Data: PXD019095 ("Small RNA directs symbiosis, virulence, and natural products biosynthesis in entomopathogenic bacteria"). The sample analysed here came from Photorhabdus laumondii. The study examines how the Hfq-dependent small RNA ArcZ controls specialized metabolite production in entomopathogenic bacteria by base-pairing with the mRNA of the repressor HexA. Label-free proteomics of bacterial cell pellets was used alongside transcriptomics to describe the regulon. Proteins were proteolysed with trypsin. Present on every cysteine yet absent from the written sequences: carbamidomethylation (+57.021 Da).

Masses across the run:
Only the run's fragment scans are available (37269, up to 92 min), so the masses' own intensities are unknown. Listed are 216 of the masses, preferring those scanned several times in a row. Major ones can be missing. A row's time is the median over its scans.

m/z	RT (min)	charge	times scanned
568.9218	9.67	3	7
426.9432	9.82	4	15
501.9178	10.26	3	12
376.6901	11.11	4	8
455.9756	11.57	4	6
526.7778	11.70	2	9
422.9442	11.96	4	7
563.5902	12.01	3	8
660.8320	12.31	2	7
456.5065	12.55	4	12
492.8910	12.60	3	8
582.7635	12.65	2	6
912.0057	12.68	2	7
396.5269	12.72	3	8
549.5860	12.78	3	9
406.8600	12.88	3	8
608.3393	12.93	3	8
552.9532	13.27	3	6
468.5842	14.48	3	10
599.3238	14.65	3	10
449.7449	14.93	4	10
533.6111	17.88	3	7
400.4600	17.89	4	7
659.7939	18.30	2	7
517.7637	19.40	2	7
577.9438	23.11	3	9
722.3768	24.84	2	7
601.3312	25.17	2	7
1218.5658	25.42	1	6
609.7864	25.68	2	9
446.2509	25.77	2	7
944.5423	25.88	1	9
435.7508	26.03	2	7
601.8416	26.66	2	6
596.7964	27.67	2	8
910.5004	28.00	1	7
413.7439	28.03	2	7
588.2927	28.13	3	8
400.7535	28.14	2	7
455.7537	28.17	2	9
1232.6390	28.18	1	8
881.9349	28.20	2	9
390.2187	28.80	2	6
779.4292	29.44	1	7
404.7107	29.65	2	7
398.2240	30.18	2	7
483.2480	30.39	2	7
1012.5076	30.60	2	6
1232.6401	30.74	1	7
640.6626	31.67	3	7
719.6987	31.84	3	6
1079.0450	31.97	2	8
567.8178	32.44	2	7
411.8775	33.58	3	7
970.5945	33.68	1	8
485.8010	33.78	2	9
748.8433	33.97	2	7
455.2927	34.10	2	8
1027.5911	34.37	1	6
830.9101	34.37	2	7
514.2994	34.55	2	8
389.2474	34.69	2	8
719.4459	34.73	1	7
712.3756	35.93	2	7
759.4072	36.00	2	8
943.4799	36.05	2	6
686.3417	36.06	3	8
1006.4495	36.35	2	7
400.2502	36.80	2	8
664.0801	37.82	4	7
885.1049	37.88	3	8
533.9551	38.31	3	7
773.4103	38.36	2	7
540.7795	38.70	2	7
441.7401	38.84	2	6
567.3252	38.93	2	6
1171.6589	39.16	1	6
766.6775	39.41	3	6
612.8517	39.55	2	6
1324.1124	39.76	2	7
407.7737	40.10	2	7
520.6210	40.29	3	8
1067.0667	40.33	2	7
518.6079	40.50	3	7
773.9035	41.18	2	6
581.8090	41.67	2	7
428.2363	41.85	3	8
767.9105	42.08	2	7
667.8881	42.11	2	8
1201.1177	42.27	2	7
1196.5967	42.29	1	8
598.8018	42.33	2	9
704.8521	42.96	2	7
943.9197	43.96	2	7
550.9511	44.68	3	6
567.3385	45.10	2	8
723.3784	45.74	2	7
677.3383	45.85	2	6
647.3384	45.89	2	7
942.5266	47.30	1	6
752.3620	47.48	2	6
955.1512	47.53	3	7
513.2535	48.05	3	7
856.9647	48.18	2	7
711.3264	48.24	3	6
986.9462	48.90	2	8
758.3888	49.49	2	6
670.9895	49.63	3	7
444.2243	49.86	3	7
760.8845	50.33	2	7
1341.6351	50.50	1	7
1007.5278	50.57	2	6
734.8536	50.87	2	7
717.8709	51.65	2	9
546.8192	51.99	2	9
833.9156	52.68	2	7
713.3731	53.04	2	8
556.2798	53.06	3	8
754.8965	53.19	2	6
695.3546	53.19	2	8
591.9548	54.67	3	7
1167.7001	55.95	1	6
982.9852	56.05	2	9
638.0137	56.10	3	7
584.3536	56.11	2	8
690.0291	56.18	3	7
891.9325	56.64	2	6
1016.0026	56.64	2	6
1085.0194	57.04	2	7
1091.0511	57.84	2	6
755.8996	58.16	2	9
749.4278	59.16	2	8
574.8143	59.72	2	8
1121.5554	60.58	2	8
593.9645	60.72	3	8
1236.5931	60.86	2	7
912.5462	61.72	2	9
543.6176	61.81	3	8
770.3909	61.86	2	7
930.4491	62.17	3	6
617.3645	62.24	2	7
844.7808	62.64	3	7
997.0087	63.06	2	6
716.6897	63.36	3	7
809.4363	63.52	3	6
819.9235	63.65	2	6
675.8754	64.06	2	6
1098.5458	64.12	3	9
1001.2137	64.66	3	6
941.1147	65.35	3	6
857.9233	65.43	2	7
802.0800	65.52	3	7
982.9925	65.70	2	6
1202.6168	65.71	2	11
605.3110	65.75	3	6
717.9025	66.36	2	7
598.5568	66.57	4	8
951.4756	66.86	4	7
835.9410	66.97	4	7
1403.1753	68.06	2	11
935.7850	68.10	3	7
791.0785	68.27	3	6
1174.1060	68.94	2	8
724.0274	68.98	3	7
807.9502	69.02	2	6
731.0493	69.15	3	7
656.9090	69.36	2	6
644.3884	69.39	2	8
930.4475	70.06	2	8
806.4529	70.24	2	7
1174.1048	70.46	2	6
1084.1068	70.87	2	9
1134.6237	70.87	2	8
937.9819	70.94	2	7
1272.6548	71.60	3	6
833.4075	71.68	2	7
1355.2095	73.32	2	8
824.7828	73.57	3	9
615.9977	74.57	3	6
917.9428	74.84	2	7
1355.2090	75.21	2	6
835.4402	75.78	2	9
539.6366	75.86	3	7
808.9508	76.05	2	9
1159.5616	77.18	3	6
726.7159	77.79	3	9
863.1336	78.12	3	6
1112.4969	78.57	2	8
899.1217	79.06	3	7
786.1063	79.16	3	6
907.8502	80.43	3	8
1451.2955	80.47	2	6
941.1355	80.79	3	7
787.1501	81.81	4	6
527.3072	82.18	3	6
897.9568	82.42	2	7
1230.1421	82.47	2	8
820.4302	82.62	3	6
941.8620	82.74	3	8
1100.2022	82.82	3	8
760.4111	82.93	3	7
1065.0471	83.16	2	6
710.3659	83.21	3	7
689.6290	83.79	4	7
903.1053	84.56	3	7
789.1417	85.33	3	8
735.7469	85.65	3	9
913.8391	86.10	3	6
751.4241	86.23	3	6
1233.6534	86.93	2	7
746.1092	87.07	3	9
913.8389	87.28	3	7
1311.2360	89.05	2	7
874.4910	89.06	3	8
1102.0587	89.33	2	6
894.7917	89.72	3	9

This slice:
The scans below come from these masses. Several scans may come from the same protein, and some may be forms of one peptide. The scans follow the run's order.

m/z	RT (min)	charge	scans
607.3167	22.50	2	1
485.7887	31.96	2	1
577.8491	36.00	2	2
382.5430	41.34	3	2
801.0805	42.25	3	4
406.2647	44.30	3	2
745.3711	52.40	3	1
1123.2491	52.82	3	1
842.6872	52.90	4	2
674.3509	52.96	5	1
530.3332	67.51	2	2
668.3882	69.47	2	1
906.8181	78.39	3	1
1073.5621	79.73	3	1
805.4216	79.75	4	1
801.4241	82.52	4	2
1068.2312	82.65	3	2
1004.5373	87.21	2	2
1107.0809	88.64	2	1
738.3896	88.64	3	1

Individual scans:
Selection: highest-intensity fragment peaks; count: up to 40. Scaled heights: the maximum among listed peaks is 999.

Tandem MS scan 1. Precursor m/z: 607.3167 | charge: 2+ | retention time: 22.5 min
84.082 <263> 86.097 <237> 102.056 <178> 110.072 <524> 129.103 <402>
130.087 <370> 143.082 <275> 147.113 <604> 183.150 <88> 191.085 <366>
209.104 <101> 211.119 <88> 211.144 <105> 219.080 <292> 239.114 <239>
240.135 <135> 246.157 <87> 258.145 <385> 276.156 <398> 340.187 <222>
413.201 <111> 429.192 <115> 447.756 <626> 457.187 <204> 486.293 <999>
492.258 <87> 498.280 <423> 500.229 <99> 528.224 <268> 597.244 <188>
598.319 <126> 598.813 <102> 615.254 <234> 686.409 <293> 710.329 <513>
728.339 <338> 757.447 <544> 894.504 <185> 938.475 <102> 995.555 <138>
Marked peaks:
imm. K-NH3	84.082
imm. L/I	86.097
imm. E	102.056
imm. H	110.072
y1-H2O	129.103
y1-NH3	130.087
y1	147.113
IP-CO internal	183.150
a2	191.085
HA internal	209.104
TH-CO internal	211.119
IP internal	211.144
b2	219.080
TH internal	239.114
y2-H2O	258.145
y2	276.156
PLE internal	340.187
b8^2+	413.201
a4	429.192
y8^2+	447.756
b4	457.187
y4	486.293
y9^2+	498.280
a5	500.229
b5	528.224
b6-H2O	597.244
b6	615.254
y6	686.409
b7-H2O	710.329
b7	728.339
y7	757.447
y8	894.504
b9	938.475
y9	995.555
Best candidate: SMTHASIPLEK (0.99)
From: Aminotransferase class I/II-fold pyridoxal phosphate-dependent enzyme (GPY51_20790, A0A6L9JU52)

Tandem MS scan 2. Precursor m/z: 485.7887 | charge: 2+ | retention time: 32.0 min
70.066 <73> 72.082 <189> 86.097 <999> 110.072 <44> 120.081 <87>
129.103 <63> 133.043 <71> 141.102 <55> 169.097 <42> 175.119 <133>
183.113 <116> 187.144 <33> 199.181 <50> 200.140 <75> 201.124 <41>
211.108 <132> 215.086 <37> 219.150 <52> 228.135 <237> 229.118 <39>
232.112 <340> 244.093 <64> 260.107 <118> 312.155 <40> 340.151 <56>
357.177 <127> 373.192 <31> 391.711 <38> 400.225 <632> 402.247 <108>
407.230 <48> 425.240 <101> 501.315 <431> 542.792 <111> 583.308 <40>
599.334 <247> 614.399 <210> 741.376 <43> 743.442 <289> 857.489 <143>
Marked peaks:
imm. V	72.082
imm. L/I	86.097
y1	175.119
a2	200.140
b2-NH3	211.108
b2	228.135
NE internal	244.093
b3-NH3	340.151
b3	357.177
y3	402.247
y4	501.315
y5	614.399
y6	743.442
y7	857.489
Best candidate: LNEIVNIR (0.99)
From: ATP-grasp domain-containing protein (GPY51_13560, S4WCG7)

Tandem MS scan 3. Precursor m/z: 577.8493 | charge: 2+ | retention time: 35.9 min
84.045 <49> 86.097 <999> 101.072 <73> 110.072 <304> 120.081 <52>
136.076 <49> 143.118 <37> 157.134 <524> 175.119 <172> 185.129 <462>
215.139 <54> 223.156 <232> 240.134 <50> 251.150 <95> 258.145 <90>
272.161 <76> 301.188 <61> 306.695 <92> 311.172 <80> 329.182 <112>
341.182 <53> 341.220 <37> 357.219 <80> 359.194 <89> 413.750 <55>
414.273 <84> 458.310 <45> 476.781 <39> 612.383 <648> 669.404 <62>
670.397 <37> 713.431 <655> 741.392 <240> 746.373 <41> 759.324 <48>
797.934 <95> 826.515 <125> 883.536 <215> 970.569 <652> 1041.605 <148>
Marked peaks:
imm. Q-NH3	84.045
imm. L/I	86.097
imm. Q	101.072
a2	157.134
y1	175.119
b2	185.129
IT internal	215.139
SGI-H2O internal	240.134
SGI internal	258.145
b3	272.161
a4	301.188
y5^2+	306.695
b4-H2O	311.172
b4	329.182
QLV internal	341.220
y6^2+	357.219
SGIT internal	359.194
y9-H2O^2+	476.781
y5	612.383
y6	713.431
y7	826.515
y8	883.536
y9	970.569
y10	1041.605
Best candidate: LASGITPQLVR (0.99)
From: Aminotransferase class I/II-fold pyridoxal phosphate-dependent enzyme (GPY51_20790, A0A6L9JU52)

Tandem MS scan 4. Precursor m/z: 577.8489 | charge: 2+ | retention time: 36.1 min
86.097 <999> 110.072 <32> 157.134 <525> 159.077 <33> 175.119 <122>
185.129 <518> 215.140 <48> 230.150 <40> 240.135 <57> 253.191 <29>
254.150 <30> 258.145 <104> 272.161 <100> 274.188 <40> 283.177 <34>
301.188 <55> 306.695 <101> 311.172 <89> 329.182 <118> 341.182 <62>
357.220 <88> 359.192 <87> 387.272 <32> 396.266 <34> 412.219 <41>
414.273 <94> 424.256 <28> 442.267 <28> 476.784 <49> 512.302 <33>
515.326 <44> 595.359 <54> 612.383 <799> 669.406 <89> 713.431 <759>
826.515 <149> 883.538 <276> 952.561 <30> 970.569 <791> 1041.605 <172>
The same precursor as scan 3 and at about the same time. Recurring here: that scan's y5, y5^2+, y6, y6^2+, y7, y8, y9 and y10.
Marked peaks:
imm. L/I	86.097
a2	157.134
AS internal	159.077
y1	175.119
b2	185.129
IT internal	215.140
SGI-H2O internal	240.135
b3-H2O	254.150
SGI internal	258.145
b3	272.161
y2	274.188
a4	301.188
y5^2+	306.695
b4-H2O	311.172
b4	329.182
y6^2+	357.220
SGIT internal	359.192
y3	387.272
a5	414.273
b5-H2O	424.256
b5	442.267
y9-H2O^2+	476.784
y10-H2O^2+	512.302
y4	515.326
y5-NH3	595.359
y5	612.383
y6	713.431
y7	826.515
y8	883.538
y9-H2O	952.561
y9	970.569
y10	1041.605
Best candidate: LASGITPQLVR (0.99)
From: Aminotransferase class I/II-fold pyridoxal phosphate-dependent enzyme (GPY51_20790, A0A6L9JU52)

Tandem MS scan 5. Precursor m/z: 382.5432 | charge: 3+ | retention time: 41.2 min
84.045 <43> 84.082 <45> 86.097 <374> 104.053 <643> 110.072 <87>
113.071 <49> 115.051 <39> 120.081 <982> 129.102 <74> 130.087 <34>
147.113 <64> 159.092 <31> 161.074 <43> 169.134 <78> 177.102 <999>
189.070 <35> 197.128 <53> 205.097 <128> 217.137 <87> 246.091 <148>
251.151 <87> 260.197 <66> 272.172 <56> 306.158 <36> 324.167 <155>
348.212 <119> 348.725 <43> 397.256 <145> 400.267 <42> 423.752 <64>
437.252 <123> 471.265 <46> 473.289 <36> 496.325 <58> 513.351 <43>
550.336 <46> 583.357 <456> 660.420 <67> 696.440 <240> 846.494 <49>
Marked peaks:
imm. K-NH3	84.082
imm. L/I	86.097
imm. M	104.053
imm. H	110.072
GG internal	115.051
imm. F	120.081
y1-H2O	129.102
y1-NH3	130.087
y1	147.113
GM-CO internal	161.074
a2	177.102
GM internal	189.070
b2	205.097
GGM internal	246.091
HL internal	251.151
y2	260.197
SVH-H2O internal	306.158
SVH internal	324.167
y6^2+	348.725
y3	397.256
ISVH internal	437.252
y9^2+	471.265
y4	496.325
y5	583.357
y6	696.440
Best candidate: GFGGMISVHLK (0.99)
From: Aminotransferase class I/II-fold pyridoxal phosphate-dependent enzyme (GPY51_20790, A0A6L9JU52)
Probably co-isolated: TPVWFIKPR/3 at m/z 381.89, with y2 272.172, y3 400.267, y4 513.351, y5 660.420, y6 846.494

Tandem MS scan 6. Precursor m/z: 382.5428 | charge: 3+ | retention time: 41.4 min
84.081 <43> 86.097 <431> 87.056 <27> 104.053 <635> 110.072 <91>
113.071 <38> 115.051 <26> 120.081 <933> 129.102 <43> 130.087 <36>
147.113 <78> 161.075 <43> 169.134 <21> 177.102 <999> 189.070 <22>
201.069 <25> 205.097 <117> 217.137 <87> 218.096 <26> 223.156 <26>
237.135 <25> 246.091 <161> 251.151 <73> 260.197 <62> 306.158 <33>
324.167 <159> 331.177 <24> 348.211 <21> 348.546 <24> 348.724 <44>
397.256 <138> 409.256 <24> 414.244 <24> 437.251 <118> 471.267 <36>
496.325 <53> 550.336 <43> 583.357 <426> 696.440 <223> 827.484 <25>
The same precursor as scan 5 and at about the same time. Recurring here: that scan's y1, y2, y3, y4, y5, y6, y6^2+ and y9^2+.
Marked peaks:
imm. K-NH3	84.081
imm. L/I	86.097
GG-CO internal	87.056
imm. M	104.053
imm. H	110.072
GG internal	115.051
imm. F	120.081
y1-H2O	129.102
y1-NH3	130.087
y1	147.113
GM-CO internal	161.075
a2	177.102
GM internal	189.070
b2	205.097
HL-CO internal	223.156
VH internal	237.135
GGM internal	246.091
HL internal	251.151
y2	260.197
SVH-H2O internal	306.158
SVH internal	324.167
y6^2+	348.724
y3	397.256
y7^2+	414.244
ISVH internal	437.251
y9^2+	471.267
y4	496.325
y5	583.357
y6	696.440
y7	827.484
Best candidate: GFGGMISVHLK (0.99)
From: Aminotransferase class I/II-fold pyridoxal phosphate-dependent enzyme (GPY51_20790, A0A6L9JU52)

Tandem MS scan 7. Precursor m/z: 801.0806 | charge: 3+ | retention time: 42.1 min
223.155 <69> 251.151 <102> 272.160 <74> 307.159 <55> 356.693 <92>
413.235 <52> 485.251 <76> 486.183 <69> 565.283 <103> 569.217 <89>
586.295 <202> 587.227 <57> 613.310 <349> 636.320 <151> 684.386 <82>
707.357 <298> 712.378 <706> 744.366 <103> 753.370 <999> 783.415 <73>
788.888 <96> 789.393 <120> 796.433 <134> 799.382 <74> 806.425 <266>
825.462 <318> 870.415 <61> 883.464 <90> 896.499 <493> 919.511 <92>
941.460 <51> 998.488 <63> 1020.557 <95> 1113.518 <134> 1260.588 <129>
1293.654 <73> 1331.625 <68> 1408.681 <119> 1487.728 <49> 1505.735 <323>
Marked peaks: nothing assigned
Best candidate: none found
Part of the spectrum fits: TGIAFDDSPIPAENR/2 at m/z 801.89, with b3 272.160, y5 586.295, y7 796.433, y8 883.464, y9 998.488, y10 1113.518, y11 1260.588, y12 1331.625

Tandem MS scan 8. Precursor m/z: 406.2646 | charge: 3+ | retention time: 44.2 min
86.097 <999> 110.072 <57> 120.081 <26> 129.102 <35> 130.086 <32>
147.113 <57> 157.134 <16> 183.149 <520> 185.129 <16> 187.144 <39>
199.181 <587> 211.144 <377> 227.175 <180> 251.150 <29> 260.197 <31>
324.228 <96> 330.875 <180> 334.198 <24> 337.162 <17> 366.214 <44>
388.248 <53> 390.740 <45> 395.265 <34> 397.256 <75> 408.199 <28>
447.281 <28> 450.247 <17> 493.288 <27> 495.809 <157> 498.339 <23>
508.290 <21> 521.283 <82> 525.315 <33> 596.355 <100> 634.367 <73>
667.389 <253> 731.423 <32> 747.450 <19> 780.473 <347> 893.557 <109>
Marked peaks:
imm. L/I	86.097
imm. H	110.072
y1-H2O	129.102
y1-NH3	130.086
y1	147.113
LA-CO internal	157.134
LP-CO internal	183.149
LA internal	185.129
a2	199.181
LP internal	211.144
b2	227.175
HI internal	251.150
y2	260.197
b3	324.228
y9^3+	330.875
y6^2+	334.198
AQH internal	337.162
y7^2+	390.740
PLLA internal	395.265
y3	397.256
AAQH internal	408.199
y8^2+	447.281
AQHI internal	450.247
y9^2+	495.809
y4-NH3	508.290
y4	525.315
y5	596.355
y6	667.389
y7	780.473
y8	893.557
Best candidate: ILPLLAAQHIK (0.99)
From: ATP-grasp domain-containing protein (GPY51_13560, S4WCG7)

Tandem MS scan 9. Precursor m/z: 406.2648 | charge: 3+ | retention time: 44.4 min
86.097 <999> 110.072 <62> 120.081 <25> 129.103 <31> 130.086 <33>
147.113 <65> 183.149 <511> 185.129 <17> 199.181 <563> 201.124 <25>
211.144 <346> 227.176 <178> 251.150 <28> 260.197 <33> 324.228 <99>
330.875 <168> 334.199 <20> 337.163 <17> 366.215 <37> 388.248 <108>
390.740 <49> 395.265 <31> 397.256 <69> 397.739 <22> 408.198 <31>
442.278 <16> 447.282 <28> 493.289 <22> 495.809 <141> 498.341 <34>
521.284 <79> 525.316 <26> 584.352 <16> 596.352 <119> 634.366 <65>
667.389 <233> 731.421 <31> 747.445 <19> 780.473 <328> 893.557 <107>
Same precursor as scan 8 and at about the same time. Shared peaks include that scan's y6, y6^2+, y7, y7^2+, y8, y8^2+, y9^2+ and y9^3+.
Marked peaks:
imm. L/I	86.097
imm. H	110.072
y1-H2O	129.103
y1-NH3	130.086
y1	147.113
LP-CO internal	183.149
LA internal	185.129
a2	199.181
LP internal	211.144
b2	227.176
HI internal	251.150
y2	260.197
b3	324.228
y9^3+	330.875
y6^2+	334.199
AQH internal	337.163
y7^2+	390.740
PLLA internal	395.265
y3	397.256
AAQH internal	408.198
y8^2+	447.282
y9^2+	495.809
y4	525.316
y5	596.352
y6	667.389
y7	780.473
y8	893.557
Best candidate: ILPLLAAQHIK (0.99)
From: ATP-grasp domain-containing protein (GPY51_13560, S4WCG7)

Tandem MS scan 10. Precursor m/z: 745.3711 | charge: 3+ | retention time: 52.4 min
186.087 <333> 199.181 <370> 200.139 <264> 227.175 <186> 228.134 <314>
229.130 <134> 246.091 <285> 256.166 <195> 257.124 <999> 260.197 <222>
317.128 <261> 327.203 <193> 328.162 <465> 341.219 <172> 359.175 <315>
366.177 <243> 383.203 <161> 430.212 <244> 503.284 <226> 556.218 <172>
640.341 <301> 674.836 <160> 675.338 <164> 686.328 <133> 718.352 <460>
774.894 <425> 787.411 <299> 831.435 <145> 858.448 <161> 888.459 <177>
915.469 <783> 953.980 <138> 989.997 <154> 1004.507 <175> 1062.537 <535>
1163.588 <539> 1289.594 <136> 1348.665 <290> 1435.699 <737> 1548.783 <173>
Marked peaks:
GQ internal	186.087
LI-CO internal	199.181
NL-CO internal	200.139
LI internal	227.175
NL internal	228.134
a3	229.130
MN internal	246.091
b3	257.124
y2	260.197
AMN internal	317.128
b4	328.162
NLI internal	341.219
MNL internal	359.175
AMNL internal	430.212
y4	503.284
b6-NH3	556.218
y5	640.341
y12^2+	674.836
y12^2+ 13C	675.338
b7	686.328
y13^2+	718.352
y14^2+	774.894
y6	787.411
y15^2+	831.435
y7	858.448
y16^2+	888.459
y8	915.469
y17^2+	953.980
y9	1062.537
y10	1163.588
y12	1348.665
y13	1435.699
y14	1548.783
Best candidate: AGQAMNLISGQTFGAFHNEIK (0.99)
From: ATP-grasp domain-containing protein (GPY51_13560, S4WCG7)

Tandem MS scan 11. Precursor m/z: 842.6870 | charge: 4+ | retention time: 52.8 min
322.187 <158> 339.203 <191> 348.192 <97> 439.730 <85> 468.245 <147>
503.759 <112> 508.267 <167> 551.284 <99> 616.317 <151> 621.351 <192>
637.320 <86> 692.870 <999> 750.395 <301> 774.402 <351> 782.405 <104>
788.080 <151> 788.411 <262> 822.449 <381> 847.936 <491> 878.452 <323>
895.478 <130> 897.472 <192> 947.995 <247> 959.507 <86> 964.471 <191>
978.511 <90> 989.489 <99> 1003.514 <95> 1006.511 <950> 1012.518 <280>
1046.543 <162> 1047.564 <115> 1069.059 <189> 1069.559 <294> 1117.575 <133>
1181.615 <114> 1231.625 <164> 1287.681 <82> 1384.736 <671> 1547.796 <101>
Marked peaks:
b3	322.187
PQI internal	339.203
TVF internal	348.192
b7^2+	439.730
PQIE internal	468.245
b8^2+	503.759
b4	508.267
b10^2+	616.317
b5	621.351
y13^2+	692.870
b6	750.395
y14^2+	774.402
y21^3+	788.080
y21^3+ 13C	788.411
y7	822.449
y15^2+	847.936
b7	878.452
y16^2+	897.472
y17^2+	947.995
y8	959.507
a8	978.511
b8-NH3	989.489
y18-H2O^2+	1003.514
b8	1006.511
y18^2+	1012.518
y9	1046.543
y9 13C	1047.564
y19^2+	1069.059
y19^2+ 13C	1069.559
y10	1117.575
y21^2+	1181.615
b10	1231.625
y12	1287.681
y13	1384.736
y14	1547.796
Best candidate: IAHWLEQQPQIETVFYPGLASHPQHELAK (0.99)
From: Aminotransferase class I/II-fold pyridoxal phosphate-dependent enzyme (GPY51_20790, A0A6L9JU52)

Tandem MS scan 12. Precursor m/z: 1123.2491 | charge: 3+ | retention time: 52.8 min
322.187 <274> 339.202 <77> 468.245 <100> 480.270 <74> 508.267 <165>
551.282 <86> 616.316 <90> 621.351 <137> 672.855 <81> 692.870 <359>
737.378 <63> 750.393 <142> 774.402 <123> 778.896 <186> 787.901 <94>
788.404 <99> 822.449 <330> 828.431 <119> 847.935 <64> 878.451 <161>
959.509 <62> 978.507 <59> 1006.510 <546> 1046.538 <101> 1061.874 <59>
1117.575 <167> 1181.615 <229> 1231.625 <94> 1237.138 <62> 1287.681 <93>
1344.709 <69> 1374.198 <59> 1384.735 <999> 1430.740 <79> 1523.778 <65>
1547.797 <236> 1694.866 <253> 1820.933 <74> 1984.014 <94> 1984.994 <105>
Same neutral mass as scan 11, at another charge and at about the same time. Shared peaks include scan 11's y10, y12, y13, y13^2+, y14, y14^2+, y15^2+ and y21^2+.
Marked peaks:
b3	322.187
PQI internal	339.202
PQIE internal	468.245
a4	480.270
b4	508.267
b10^2+	616.316
b5	621.351
b11^2+	672.855
y13^2+	692.870
b12^2+	737.378
b6	750.393
y14^2+	774.402
b13-H2O^2+	778.896
b13^2+	787.901
b13^2+ 13C	788.404
y7	822.449
b14-H2O^2+	828.431
y15^2+	847.935
b7	878.451
y8	959.509
a8	978.507
b8	1006.510
y9	1046.538
y27^3+	1061.874
y10	1117.575
y21^2+	1181.615
b10	1231.625
y22-NH3^2+	1237.138
y12	1287.681
b11	1344.709
y24^2+	1374.198
y13	1384.735
y25^2+	1430.740
y26^2+	1523.778
y14	1547.797
y15	1694.866
b15	1820.933
Best candidate: IAHWLEQQPQIETVFYPGLASHPQHELAK (0.99)
From: Aminotransferase class I/II-fold pyridoxal phosphate-dependent enzyme (GPY51_20790, A0A6L9JU52)

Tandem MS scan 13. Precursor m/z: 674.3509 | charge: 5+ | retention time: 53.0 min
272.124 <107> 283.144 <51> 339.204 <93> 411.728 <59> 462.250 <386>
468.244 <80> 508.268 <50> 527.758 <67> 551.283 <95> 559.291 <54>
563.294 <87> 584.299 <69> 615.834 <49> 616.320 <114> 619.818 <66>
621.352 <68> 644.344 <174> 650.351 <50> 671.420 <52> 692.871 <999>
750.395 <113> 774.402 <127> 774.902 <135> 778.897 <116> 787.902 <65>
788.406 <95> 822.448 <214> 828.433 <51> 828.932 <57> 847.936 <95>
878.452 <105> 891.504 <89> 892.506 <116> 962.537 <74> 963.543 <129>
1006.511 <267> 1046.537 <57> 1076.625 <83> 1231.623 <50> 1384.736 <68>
Same neutral mass as scan 11, at another charge and at about the same time. Shared peaks include scan 11's b10, b10^2+, y7, y9, y13, y13^2+, y14^2+ and y15^2+.
Marked peaks:
PQI internal	339.204
y7^2+	411.728
y13^3+	462.250
PQIE internal	468.244
b4	508.268
y10^2+	559.291
PGLASH internal	563.294
y11^2+	615.834
b10^2+	616.320
b5	621.352
y12^2+	644.344
y13^2+	692.871
b6	750.395
y14^2+	774.402
y14^2+ 13C	774.902
b13-H2O^2+	778.897
b13^2+	787.902
b13^2+ 13C	788.406
y7	822.448
b14-H2O^2+	828.433
b14-H2O^2+ 13C	828.932
y15^2+	847.936
b7	878.452
b8	1006.511
y9	1046.537
b10	1231.623
y13	1384.736
Best candidate: IAHWLEQQPQIETVFYPGLASHPQHELAK (0.99)
From: Aminotransferase class I/II-fold pyridoxal phosphate-dependent enzyme (GPY51_20790, A0A6L9JU52)

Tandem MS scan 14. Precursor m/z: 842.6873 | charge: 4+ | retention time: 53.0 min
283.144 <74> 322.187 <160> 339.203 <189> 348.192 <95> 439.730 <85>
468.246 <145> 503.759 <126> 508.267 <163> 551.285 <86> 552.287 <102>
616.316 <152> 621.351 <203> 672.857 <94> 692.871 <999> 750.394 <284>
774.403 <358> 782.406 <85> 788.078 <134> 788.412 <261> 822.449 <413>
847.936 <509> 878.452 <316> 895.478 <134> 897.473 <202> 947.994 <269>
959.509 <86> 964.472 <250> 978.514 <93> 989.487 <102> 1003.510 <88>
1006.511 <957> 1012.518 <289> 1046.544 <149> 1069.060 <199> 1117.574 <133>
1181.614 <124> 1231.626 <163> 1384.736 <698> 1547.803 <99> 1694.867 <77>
The same precursor as scan 11 and at about the same time. Shared peaks include that scan's y14^2+, y15^2+, y16^2+, y17^2+, y18^2+, y19^2+, y21^2+ and y21^3+.
Marked peaks:
b3	322.187
PQI internal	339.203
TVF internal	348.192
b7^2+	439.730
PQIE internal	468.246
b8^2+	503.759
b4	508.267
b9^2+	552.287
b10^2+	616.316
b5	621.351
b11^2+	672.857
y13^2+	692.871
b6	750.394
y14^2+	774.403
y21^3+	788.078
y21^3+ 13C	788.412
y7	822.449
y15^2+	847.936
b7	878.452
y16^2+	897.473
y17^2+	947.994
y8	959.509
a8	978.514
b8-NH3	989.487
y18-H2O^2+	1003.510
b8	1006.511
y18^2+	1012.518
y9	1046.544
y19^2+	1069.060
y10	1117.574
y21^2+	1181.614
b10	1231.626
y13	1384.736
y14	1547.803
y15	1694.867
Best candidate: IAHWLEQQPQIETVFYPGLASHPQHELAK (0.99)
From: Aminotransferase class I/II-fold pyridoxal phosphate-dependent enzyme (GPY51_20790, A0A6L9JU52)

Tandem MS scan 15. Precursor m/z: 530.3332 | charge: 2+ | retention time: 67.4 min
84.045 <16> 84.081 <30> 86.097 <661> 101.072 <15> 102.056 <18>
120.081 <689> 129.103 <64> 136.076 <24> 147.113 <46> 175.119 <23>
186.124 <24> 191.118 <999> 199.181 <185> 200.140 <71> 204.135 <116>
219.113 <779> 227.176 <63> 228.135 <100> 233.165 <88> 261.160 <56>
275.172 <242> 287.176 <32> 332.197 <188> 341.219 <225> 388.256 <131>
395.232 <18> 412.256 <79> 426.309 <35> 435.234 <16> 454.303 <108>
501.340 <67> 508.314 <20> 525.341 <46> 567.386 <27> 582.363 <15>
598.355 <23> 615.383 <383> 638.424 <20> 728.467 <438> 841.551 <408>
Marked peaks:
imm. K-NH3	84.081
imm. L/I	86.097
imm. F	120.081
y1-H2O	129.103
y1	147.113
y2-H2O	186.124
a2	191.118
LI-CO internal	199.181
IN-CO internal	200.140
y2	204.135
b2	219.113
LI internal	227.176
IN internal	228.135
FL-CO internal	233.165
FL internal	261.160
y3	275.172
b3	332.197
LIN internal	341.219
y4	388.256
NLLA internal	412.256
LINL internal	454.303
y5	501.340
y6-NH3	598.355
y6	615.383
y7	728.467
y8	841.551
Best candidate: AFLINLLAGK (0.99)
From: ATP-grasp domain-containing protein (GPY51_13560, S4WCG7)

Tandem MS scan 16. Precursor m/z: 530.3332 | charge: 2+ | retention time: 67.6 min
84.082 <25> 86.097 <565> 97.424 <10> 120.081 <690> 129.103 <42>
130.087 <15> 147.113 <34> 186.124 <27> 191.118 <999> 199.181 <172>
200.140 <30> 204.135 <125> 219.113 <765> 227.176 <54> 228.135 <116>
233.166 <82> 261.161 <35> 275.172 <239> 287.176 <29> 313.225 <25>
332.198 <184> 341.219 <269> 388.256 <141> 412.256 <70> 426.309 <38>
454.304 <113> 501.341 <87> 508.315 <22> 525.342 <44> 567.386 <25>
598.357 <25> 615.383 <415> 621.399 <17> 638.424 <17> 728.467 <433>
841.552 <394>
Same precursor as scan 15 and at about the same time. The peaks in common include that scan's y1, y2, y3, y4, y5, y6, y7 and y8.
Marked peaks:
imm. K-NH3	84.082
imm. L/I	86.097
imm. F	120.081
y1-H2O	129.103
y1-NH3	130.087
y1	147.113
y2-H2O	186.124
a2	191.118
LI-CO internal	199.181
IN-CO internal	200.140
y2	204.135
b2	219.113
LI internal	227.176
IN internal	228.135
FL-CO internal	233.166
FL internal	261.161
y3	275.172
b3	332.198
LIN internal	341.219
y4	388.256
NLLA internal	412.256
LINL internal	454.304
y5	501.341
y6-NH3	598.357
y6	615.383
y7	728.467
y8	841.552
Best candidate: AFLINLLAGK (0.99)
From: ATP-grasp domain-containing protein (GPY51_13560, S4WCG7)

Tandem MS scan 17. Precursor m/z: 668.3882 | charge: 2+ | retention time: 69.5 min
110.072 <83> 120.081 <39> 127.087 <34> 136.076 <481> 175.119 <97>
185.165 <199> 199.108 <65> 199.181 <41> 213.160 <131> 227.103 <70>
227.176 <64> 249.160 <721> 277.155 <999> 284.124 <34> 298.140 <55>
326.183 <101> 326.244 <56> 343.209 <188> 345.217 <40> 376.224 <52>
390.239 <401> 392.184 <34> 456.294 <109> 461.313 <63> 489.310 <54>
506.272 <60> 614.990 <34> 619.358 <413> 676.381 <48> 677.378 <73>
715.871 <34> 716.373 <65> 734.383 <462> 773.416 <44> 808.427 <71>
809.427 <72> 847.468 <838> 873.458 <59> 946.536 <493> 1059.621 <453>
Marked peaks:
imm. Y	136.076
y1	175.119
LV-CO internal	185.165
LL-CO internal	199.181
LV internal	213.160
LL internal	227.176
a2	249.160
b2	277.155
y3-NH3	326.183
LLV internal	326.244
y3	343.209
b3	390.239
LDY internal	392.184
y4	456.294
a4	461.313
b4	489.310
y5	619.358
y6-H2O	716.373
y6	734.383
y7	847.468
y8	946.536
y9	1059.621
Best candidate: YLLVLDYLPAR (0.99)
From: ATP-grasp domain-containing protein (GPY51_13560, S4WCG7)

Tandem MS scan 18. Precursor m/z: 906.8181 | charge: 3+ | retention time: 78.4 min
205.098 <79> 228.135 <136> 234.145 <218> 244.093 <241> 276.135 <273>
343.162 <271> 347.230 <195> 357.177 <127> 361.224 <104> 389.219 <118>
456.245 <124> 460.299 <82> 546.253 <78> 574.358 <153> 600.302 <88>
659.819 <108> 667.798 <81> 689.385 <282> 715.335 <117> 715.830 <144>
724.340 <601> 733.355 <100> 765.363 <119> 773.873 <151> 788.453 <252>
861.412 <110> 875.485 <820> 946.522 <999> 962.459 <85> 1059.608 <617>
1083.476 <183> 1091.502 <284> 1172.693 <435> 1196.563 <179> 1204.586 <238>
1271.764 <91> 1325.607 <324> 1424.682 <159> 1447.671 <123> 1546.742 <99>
Marked peaks:
b2	228.135
y2	234.145
DQ internal	244.093
b3	343.162
y3	347.230
EIN internal	357.177
INEV internal	456.245
b9^2+	546.253
y5	574.358
b11^2+	659.819
y6	689.385
b12-NH3^2+	715.830
b12^2+	724.340
b6	733.355
b13-NH3^2+	765.363
b13^2+	773.873
y7	788.453
b7	861.412
y8	875.485
y9	946.522
b8	962.459
y10	1059.608
b9	1091.502
y11	1172.693
b10	1204.586
y12	1271.764
b12	1447.671
b13	1546.742
Best candidate: INDKFDQTEINEVLLASVDNILSK (0.90)
From: ATP-grasp domain-containing protein (GPY51_13560, S4WCG7)
Probably co-isolated: FGALVELNCETDFVAK/2 at m/z 906.94, with b2 205.098, b3 276.135, b4 389.219, y9 1083.476, y10 1196.563, y11 1325.607, y12 1424.682

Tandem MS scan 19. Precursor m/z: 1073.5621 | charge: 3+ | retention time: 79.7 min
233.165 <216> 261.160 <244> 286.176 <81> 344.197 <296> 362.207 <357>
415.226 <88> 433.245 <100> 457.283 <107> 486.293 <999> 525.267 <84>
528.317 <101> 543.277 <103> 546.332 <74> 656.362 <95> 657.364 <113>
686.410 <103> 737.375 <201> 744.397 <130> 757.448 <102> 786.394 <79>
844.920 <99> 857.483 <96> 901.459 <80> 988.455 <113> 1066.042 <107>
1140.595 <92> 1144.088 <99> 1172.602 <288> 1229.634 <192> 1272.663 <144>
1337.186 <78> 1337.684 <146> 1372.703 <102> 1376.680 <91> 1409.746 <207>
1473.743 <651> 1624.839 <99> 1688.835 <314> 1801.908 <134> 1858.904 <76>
Against scan 1, this peptide measures about 2005.05 Da heavier. Shared peaks include that scan's y4, y6 and y7.
Marked peaks:
a2	233.165
b2	261.160
TLA internal	286.176
b3-H2O	344.197
b3	362.207
TLAE internal	415.226
FTLA internal	433.245
b4-H2O	457.283
y4	486.293
b5-H2O	528.317
b5	546.332
b6-H2O	657.364
y6	686.410
y13^2+	737.375
b7-H2O	744.397
y7	757.448
y15^2+	844.920
b8-H2O	857.483
y16^2+	901.459
y19^2+	1066.042
y22-CH4SO^2+	1140.595
y21^2+	1144.088
y22^2+	1172.602
y11	1229.634
y24^2+	1272.663
y25^2+	1337.186
y25^2+ 13C	1337.684
y26^2+	1372.703
y12	1376.680
y13-CH4SO	1409.746
y13	1473.743
y15-CH4SO	1624.839
y15	1688.835
y16	1801.908
Best candidate: LFTLAESLGGVESLISQPFSM(ox)THASIPLEK (0.99)
From: Aminotransferase class I/II-fold pyridoxal phosphate-dependent enzyme (GPY51_20790, A0A6L9JU52)

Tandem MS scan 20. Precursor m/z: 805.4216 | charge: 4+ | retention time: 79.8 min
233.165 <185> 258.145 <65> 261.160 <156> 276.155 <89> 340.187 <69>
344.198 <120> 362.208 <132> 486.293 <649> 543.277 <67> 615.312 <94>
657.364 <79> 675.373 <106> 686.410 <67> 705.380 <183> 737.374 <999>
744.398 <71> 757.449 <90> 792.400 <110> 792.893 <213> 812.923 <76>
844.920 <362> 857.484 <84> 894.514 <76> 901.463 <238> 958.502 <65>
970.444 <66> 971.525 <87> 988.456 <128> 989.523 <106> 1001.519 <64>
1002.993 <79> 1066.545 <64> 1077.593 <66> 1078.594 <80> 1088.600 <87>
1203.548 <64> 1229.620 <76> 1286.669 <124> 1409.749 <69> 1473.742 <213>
Same neutral mass as scan 19, in a different charge state and at about the same time. Recurring here: that scan's y4, y6, y7, y11, y13, y13^2+, y15^2+ and y16^2+.
Marked peaks:
a2	233.165
y2-H2O	258.145
b2	261.160
y2	276.155
PLE internal	340.187
b3-H2O	344.198
b3	362.208
y4	486.293
y11^2+	615.312
b6-H2O	657.364
b6	675.373
y6	686.410
y13-CH4SO^2+	705.380
y13^2+	737.374
b7-H2O	744.398
y7	757.449
y14-H2O^2+	792.400
y14-NH3^2+	792.893
y15-CH4SO^2+	812.923
y15^2+	844.920
b8-H2O	857.484
y8	894.514
y16^2+	901.463
b10-H2O	971.525
b10	989.523
y18^2+	1001.519
y10-CH4SO	1078.594
b11	1088.600
y11	1229.620
b13-H2O	1286.669
y13-CH4SO	1409.749
y13	1473.742
Best candidate: LFTLAESLGGVESLISQPFSM(ox)THASIPLEK (0.99)
From: Aminotransferase class I/II-fold pyridoxal phosphate-dependent enzyme (GPY51_20790, A0A6L9JU52)

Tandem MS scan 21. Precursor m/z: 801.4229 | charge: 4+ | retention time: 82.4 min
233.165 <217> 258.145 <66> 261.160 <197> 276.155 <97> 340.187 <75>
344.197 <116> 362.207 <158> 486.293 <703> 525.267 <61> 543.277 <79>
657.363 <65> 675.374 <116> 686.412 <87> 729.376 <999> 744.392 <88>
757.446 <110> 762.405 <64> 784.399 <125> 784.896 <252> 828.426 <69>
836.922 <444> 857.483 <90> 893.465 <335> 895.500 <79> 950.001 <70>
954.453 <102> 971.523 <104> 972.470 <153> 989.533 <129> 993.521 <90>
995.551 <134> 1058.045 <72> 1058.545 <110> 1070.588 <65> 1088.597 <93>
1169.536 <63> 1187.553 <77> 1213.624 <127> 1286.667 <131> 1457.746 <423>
Compared with scan 20, this peptide measures about 15.99 Da lighter. Recurring here: that scan's b3, b6, b10, b11, y2, y4, y6 and y7. Moved by the same mass, divided by the ion's charge: scan 20's y11 to 1213.624, y13 to 1457.746, y13^2+ to 729.376, y15^2+ to 836.922, y16^2+ to 893.465.
Marked peaks:
a2	233.165
y2-H2O	258.145
b2	261.160
y2	276.155
PLE internal	340.187
b3-H2O	344.197
b3	362.207
y4	486.293
b6-H2O	657.363
b6	675.374
y6	686.412
y13^2+	729.376
b7-H2O	744.392
y7	757.446
b7	762.405
y14-H2O^2+	784.399
y14-NH3^2+	784.896
y15^2+	836.922
b8-H2O	857.483
y16^2+	893.465
y17^2+	950.001
b10-H2O	971.523
b10	989.533
y18^2+	993.521
y9	995.551
y19^2+	1058.045
y19^2+ 13C	1058.545
b11-H2O	1070.588
b11	1088.597
y11	1213.624
b13-H2O	1286.667
y13	1457.746
Best candidate: LFTLAESLGGVESLISQPFSMTHASIPLEK (0.99)
From: Aminotransferase class I/II-fold pyridoxal phosphate-dependent enzyme (GPY51_20790, A0A6L9JU52)

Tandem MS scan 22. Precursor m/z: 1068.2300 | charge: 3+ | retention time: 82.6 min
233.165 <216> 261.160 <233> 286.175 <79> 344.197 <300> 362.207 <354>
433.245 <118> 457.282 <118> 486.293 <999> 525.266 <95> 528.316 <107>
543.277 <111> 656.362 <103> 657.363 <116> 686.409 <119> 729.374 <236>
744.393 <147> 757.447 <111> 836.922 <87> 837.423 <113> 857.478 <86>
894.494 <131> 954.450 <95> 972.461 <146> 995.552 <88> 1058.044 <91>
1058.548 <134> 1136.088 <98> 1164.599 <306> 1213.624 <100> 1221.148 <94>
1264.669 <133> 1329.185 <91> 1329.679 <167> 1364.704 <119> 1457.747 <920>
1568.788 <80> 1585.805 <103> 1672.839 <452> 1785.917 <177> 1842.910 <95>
The same neutral mass as scan 21, at another charge and at about the same time. Recurring here: that scan's y6, y7, y9, y11, y13, y13^2+, y15^2+ and y19^2+.
Marked peaks:
a2	233.165
b2	261.160
TLA internal	286.175
b3-H2O	344.197
b3	362.207
FTLA internal	433.245
b4-H2O	457.282
y4	486.293
b5-H2O	528.316
b6-H2O	657.363
y6	686.409
y13^2+	729.374
b7-H2O	744.393
y7	757.447
y15^2+	836.922
y15^2+ 13C	837.423
b8-H2O	857.478
y9	995.552
y19^2+	1058.044
y19^2+ 13C	1058.548
y21^2+	1136.088
y22^2+	1164.599
y11	1213.624
y23^2+	1221.148
y24^2+	1264.669
y25^2+	1329.185
y25^2+ 13C	1329.679
y26^2+	1364.704
y13	1457.747
y14-NH3	1568.788
y14	1585.805
y15	1672.839
y16	1785.917
Best candidate: LFTLAESLGGVESLISQPFSMTHASIPLEK (0.99)
From: Aminotransferase class I/II-fold pyridoxal phosphate-dependent enzyme (GPY51_20790, A0A6L9JU52)

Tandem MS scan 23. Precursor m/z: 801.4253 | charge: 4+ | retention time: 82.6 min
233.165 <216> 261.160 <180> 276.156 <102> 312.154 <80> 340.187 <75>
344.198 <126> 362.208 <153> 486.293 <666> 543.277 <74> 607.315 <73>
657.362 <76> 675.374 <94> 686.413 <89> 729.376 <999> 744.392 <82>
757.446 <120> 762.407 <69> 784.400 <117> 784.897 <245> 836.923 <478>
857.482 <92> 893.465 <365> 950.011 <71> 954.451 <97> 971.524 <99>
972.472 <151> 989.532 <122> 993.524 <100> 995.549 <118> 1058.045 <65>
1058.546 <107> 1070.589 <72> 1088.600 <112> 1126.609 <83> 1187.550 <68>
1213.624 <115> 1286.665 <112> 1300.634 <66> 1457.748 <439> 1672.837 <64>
The same neutral mass as scan 22, at another charge and at about the same time. The peaks in common include that scan's y7, y9, y11, y13, y13^2+, y15, y15^2+ and y19^2+.
Marked peaks:
a2	233.165
b2	261.160
y2	276.156
PLE internal	340.187
b3-H2O	344.198
b3	362.208
y4	486.293
y11^2+	607.315
b6-H2O	657.362
b6	675.374
y6	686.413
y13^2+	729.376
b7-H2O	744.392
y7	757.446
b7	762.407
y14-H2O^2+	784.400
y14-NH3^2+	784.897
y15^2+	836.923
b8-H2O	857.482
y16^2+	893.465
y17^2+	950.011
b10-H2O	971.524
b10	989.532
y18^2+	993.524
y9	995.549
y19^2+	1058.045
y19^2+ 13C	1058.546
b11-H2O	1070.589
b11	1088.600
y11	1213.624
b13-H2O	1286.665
y13	1457.748
y15	1672.837
Best candidate: LFTLAESLGGVESLISQPFSMTHASIPLEK (0.99)
From: Aminotransferase class I/II-fold pyridoxal phosphate-dependent enzyme (GPY51_20790, A0A6L9JU52)

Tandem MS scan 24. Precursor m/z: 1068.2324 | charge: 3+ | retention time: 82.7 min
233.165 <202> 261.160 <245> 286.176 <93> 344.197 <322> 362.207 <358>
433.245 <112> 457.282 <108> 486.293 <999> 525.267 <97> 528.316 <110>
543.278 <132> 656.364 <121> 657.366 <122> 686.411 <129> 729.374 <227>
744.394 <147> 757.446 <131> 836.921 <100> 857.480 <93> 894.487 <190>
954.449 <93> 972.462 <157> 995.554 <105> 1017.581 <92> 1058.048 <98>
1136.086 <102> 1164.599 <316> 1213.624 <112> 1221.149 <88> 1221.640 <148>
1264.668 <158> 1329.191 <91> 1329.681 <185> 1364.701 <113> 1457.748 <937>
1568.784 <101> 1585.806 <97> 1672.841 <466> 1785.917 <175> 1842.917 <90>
The same neutral mass as scan 23, at another charge and at about the same time. The peaks in common include scan 23's y7, y9, y11, y13, y13^2+, y15, y15^2+ and y19^2+.
Marked peaks:
a2	233.165
b2	261.160
TLA internal	286.176
b3-H2O	344.197
b3	362.207
FTLA internal	433.245
b4-H2O	457.282
y4	486.293
b5-H2O	528.316
b6-H2O	657.366
y6	686.411
y13^2+	729.374
b7-H2O	744.394
y7	757.446
y15^2+	836.921
b8-H2O	857.480
y9	995.554
y19^2+	1058.048
y21^2+	1136.086
y22^2+	1164.599
y11	1213.624
y23^2+	1221.149
y23^2+ 13C	1221.640
y24^2+	1264.668
y25^2+	1329.191
y25^2+ 13C	1329.681
y26^2+	1364.701
y13	1457.748
y14-NH3	1568.784
y14	1585.806
y15	1672.841
y16	1785.917
Best candidate: LFTLAESLGGVESLISQPFSMTHASIPLEK (0.99)
From: Aminotransferase class I/II-fold pyridoxal phosphate-dependent enzyme (GPY51_20790, A0A6L9JU52)

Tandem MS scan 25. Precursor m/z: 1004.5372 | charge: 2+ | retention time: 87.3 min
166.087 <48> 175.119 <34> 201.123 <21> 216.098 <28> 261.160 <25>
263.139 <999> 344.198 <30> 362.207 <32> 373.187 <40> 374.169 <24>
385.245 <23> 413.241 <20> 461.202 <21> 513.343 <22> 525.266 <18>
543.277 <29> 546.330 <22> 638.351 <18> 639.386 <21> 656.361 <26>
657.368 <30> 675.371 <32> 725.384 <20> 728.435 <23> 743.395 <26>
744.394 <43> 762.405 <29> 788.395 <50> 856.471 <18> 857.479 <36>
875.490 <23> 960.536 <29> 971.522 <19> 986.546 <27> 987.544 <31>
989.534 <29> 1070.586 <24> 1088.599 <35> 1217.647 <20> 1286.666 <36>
Relative to scan 21, this peptide measures about 1194.60 Da lighter. Recurring here: scan 21's b2, b3, b6, b7, b10 and b11. Shifted by that mass: that scan's y13 to 263.139 (y2 here).
Marked peaks:
y1	166.087
SL internal	201.123
SQ internal	216.098
b2	261.160
y2	263.139
b3-H2O	344.198
b3	362.207
y3-H2O	373.187
y3-NH3	374.169
y4-NH3	461.202
b5	546.330
b6-H2O	657.368
b6	675.371
b7-H2O	744.394
b7	762.405
b8-H2O	857.479
b8	875.490
b10-H2O	971.522
b10	989.534
b11-H2O	1070.586
b11	1088.599
b12	1217.647
b13-H2O	1286.666
Best candidate: LFTLAESLGGVESLISQPF (0.99)
From: Aminotransferase class I/II-fold pyridoxal phosphate-dependent enzyme (GPY51_20790, A0A6L9JU52)

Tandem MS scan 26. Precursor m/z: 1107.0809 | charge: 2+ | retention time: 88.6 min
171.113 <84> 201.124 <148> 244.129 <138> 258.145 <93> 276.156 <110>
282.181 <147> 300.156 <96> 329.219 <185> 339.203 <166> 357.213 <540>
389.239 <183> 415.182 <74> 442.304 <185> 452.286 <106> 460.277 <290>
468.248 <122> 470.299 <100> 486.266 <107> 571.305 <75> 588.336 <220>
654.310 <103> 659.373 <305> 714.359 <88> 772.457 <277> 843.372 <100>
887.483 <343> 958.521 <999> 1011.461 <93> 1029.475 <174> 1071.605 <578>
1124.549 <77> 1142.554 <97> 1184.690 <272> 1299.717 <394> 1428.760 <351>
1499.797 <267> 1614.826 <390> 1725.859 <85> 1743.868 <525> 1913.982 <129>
Marked peaks:
GI internal	171.113
b2	201.124
SVG internal	244.129
y2-H2O	258.145
y2	276.156
b3-H2O	282.181
GIE internal	300.156
a4	329.219
b4-H2O	339.203
b4	357.213
y3	389.239
GIED internal	415.182
a5	442.304
b5-H2O	452.286
y4	460.277
b5	470.299
y5-NH3	571.305
y5	588.336
y6	659.373
y7	772.457
y8	887.483
y9	958.521
b10-H2O	1011.461
b10	1029.475
y10	1071.605
b11-H2O	1124.549
b11	1142.554
y11	1184.690
y12	1299.717
y13	1428.760
y14	1499.797
y15	1614.826
y16-H2O	1725.859
y16	1743.868
y18	1913.982
Best candidate: ISVGIEDAEDLIADLAQALEK (0.99)
From: Aminotransferase class I/II-fold pyridoxal phosphate-dependent enzyme (GPY51_20790, A0A6L9JU52)

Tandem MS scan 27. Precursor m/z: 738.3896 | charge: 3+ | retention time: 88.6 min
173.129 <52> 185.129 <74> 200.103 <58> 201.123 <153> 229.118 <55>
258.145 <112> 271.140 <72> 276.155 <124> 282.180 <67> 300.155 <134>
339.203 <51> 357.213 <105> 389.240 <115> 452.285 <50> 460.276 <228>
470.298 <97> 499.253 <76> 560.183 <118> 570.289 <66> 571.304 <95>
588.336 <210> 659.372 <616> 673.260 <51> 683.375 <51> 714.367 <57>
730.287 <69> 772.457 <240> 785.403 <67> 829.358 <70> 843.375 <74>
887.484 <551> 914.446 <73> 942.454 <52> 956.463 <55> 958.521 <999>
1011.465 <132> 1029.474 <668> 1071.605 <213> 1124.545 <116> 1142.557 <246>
Same neutral mass as scan 26, in a different charge state and at about the same time. The peaks in common include scan 26's y3, y4, y5, y6, y7, y8, y9 and y10.
Marked peaks:
a2	173.129
IA internal	185.129
AQ internal	200.103
b2	201.123
DL internal	229.118
y2-H2O	258.145
AQA internal	271.140
y2	276.155
b3-H2O	282.180
GIE internal	300.155
b4-H2O	339.203
b4	357.213
y3	389.240
b5-H2O	452.285
y4	460.276
b5	470.298
y5-NH3	571.304
y5	588.336
y6	659.372
b7	714.367
y7	772.457
b8	785.403
y8	887.484
b9	914.446
y9	958.521
b10-H2O	1011.465
b10	1029.474
y10	1071.605
b11-H2O	1124.545
b11	1142.557
Best candidate: ISVGIEDAEDLIADLAQALEK (0.99)
From: Aminotransferase class I/II-fold pyridoxal phosphate-dependent enzyme (GPY51_20790, A0A6L9JU52)

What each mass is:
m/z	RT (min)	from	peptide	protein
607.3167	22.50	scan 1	SMTHASIPLEK	Aminotransferase class I/II-fold pyridoxal phosphate-dependent enzyme (A0A6L9JU52)
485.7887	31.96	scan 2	LNEIVNIR	ATP-grasp domain-containing protein (S4WCG7)
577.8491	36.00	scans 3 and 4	LASGITPQLVR	Aminotransferase class I/II-fold pyridoxal phosphate-dependent enzyme (A0A6L9JU52)
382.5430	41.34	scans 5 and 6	GFGGMISVHLK	Aminotransferase class I/II-fold pyridoxal phosphate-dependent enzyme (A0A6L9JU52)
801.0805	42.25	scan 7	unknown	-
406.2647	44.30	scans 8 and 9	ILPLLAAQHIK	ATP-grasp domain-containing protein (S4WCG7)
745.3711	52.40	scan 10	AGQAMNLISGQTFGAFHNEIK	ATP-grasp domain-containing protein (S4WCG7)
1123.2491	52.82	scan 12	IAHWLEQQPQIETVFYPGLASHPQHELAK	Aminotransferase class I/II-fold pyridoxal phosphate-dependent enzyme (A0A6L9JU52)
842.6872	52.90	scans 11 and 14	IAHWLEQQPQIETVFYPGLASHPQHELAK	Aminotransferase class I/II-fold pyridoxal phosphate-dependent enzyme (A0A6L9JU52)
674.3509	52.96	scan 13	IAHWLEQQPQIETVFYPGLASHPQHELAK	Aminotransferase class I/II-fold pyridoxal phosphate-dependent enzyme (A0A6L9JU52)
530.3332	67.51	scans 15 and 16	AFLINLLAGK	ATP-grasp domain-containing protein (S4WCG7)
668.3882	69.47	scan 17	YLLVLDYLPAR	ATP-grasp domain-containing protein (S4WCG7)
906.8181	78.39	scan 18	INDKFDQTEINEVLLASVDNILSK	ATP-grasp domain-containing protein (S4WCG7)
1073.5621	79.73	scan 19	LFTLAESLGGVESLISQPFSM(ox)THASIPLEK	Aminotransferase class I/II-fold pyridoxal phosphate-dependent enzyme (A0A6L9JU52)
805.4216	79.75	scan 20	LFTLAESLGGVESLISQPFSM(ox)THASIPLEK	Aminotransferase class I/II-fold pyridoxal phosphate-dependent enzyme (A0A6L9JU52)
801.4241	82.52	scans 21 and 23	LFTLAESLGGVESLISQPFSMTHASIPLEK	Aminotransferase class I/II-fold pyridoxal phosphate-dependent enzyme (A0A6L9JU52)
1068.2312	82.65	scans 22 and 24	LFTLAESLGGVESLISQPFSMTHASIPLEK	Aminotransferase class I/II-fold pyridoxal phosphate-dependent enzyme (A0A6L9JU52)
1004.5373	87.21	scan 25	LFTLAESLGGVESLISQPF	Aminotransferase class I/II-fold pyridoxal phosphate-dependent enzyme (A0A6L9JU52)
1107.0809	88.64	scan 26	ISVGIEDAEDLIADLAQALEK	Aminotransferase class I/II-fold pyridoxal phosphate-dependent enzyme (A0A6L9JU52)
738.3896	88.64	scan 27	ISVGIEDAEDLIADLAQALEK	Aminotransferase class I/II-fold pyridoxal phosphate-dependent enzyme (A0A6L9JU52)

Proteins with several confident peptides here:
- Scans 1, 3, 4, 5, 6, 11, 12, 13, 14, 19, 20, 21, 22, 23, 24, 25, 26 and 27: 7 peptides of Aminotransferase class I/II-fold pyridoxal phosphate-dependent enzyme (GPY51_20790, A0A6L9JU52). These scans cover residues 261-289, 294-304, 319-348 and 350-381 of its 384 residues.
- Scans 2, 8, 9, 10, 15, 16, 17 and 18: 6 peptides of ATP-grasp domain-containing protein (GPY51_13560, S4WCG7). These scans cover residues 6-24, 130-140, 258-278, 337-346 and 350-373 of its 436 residues.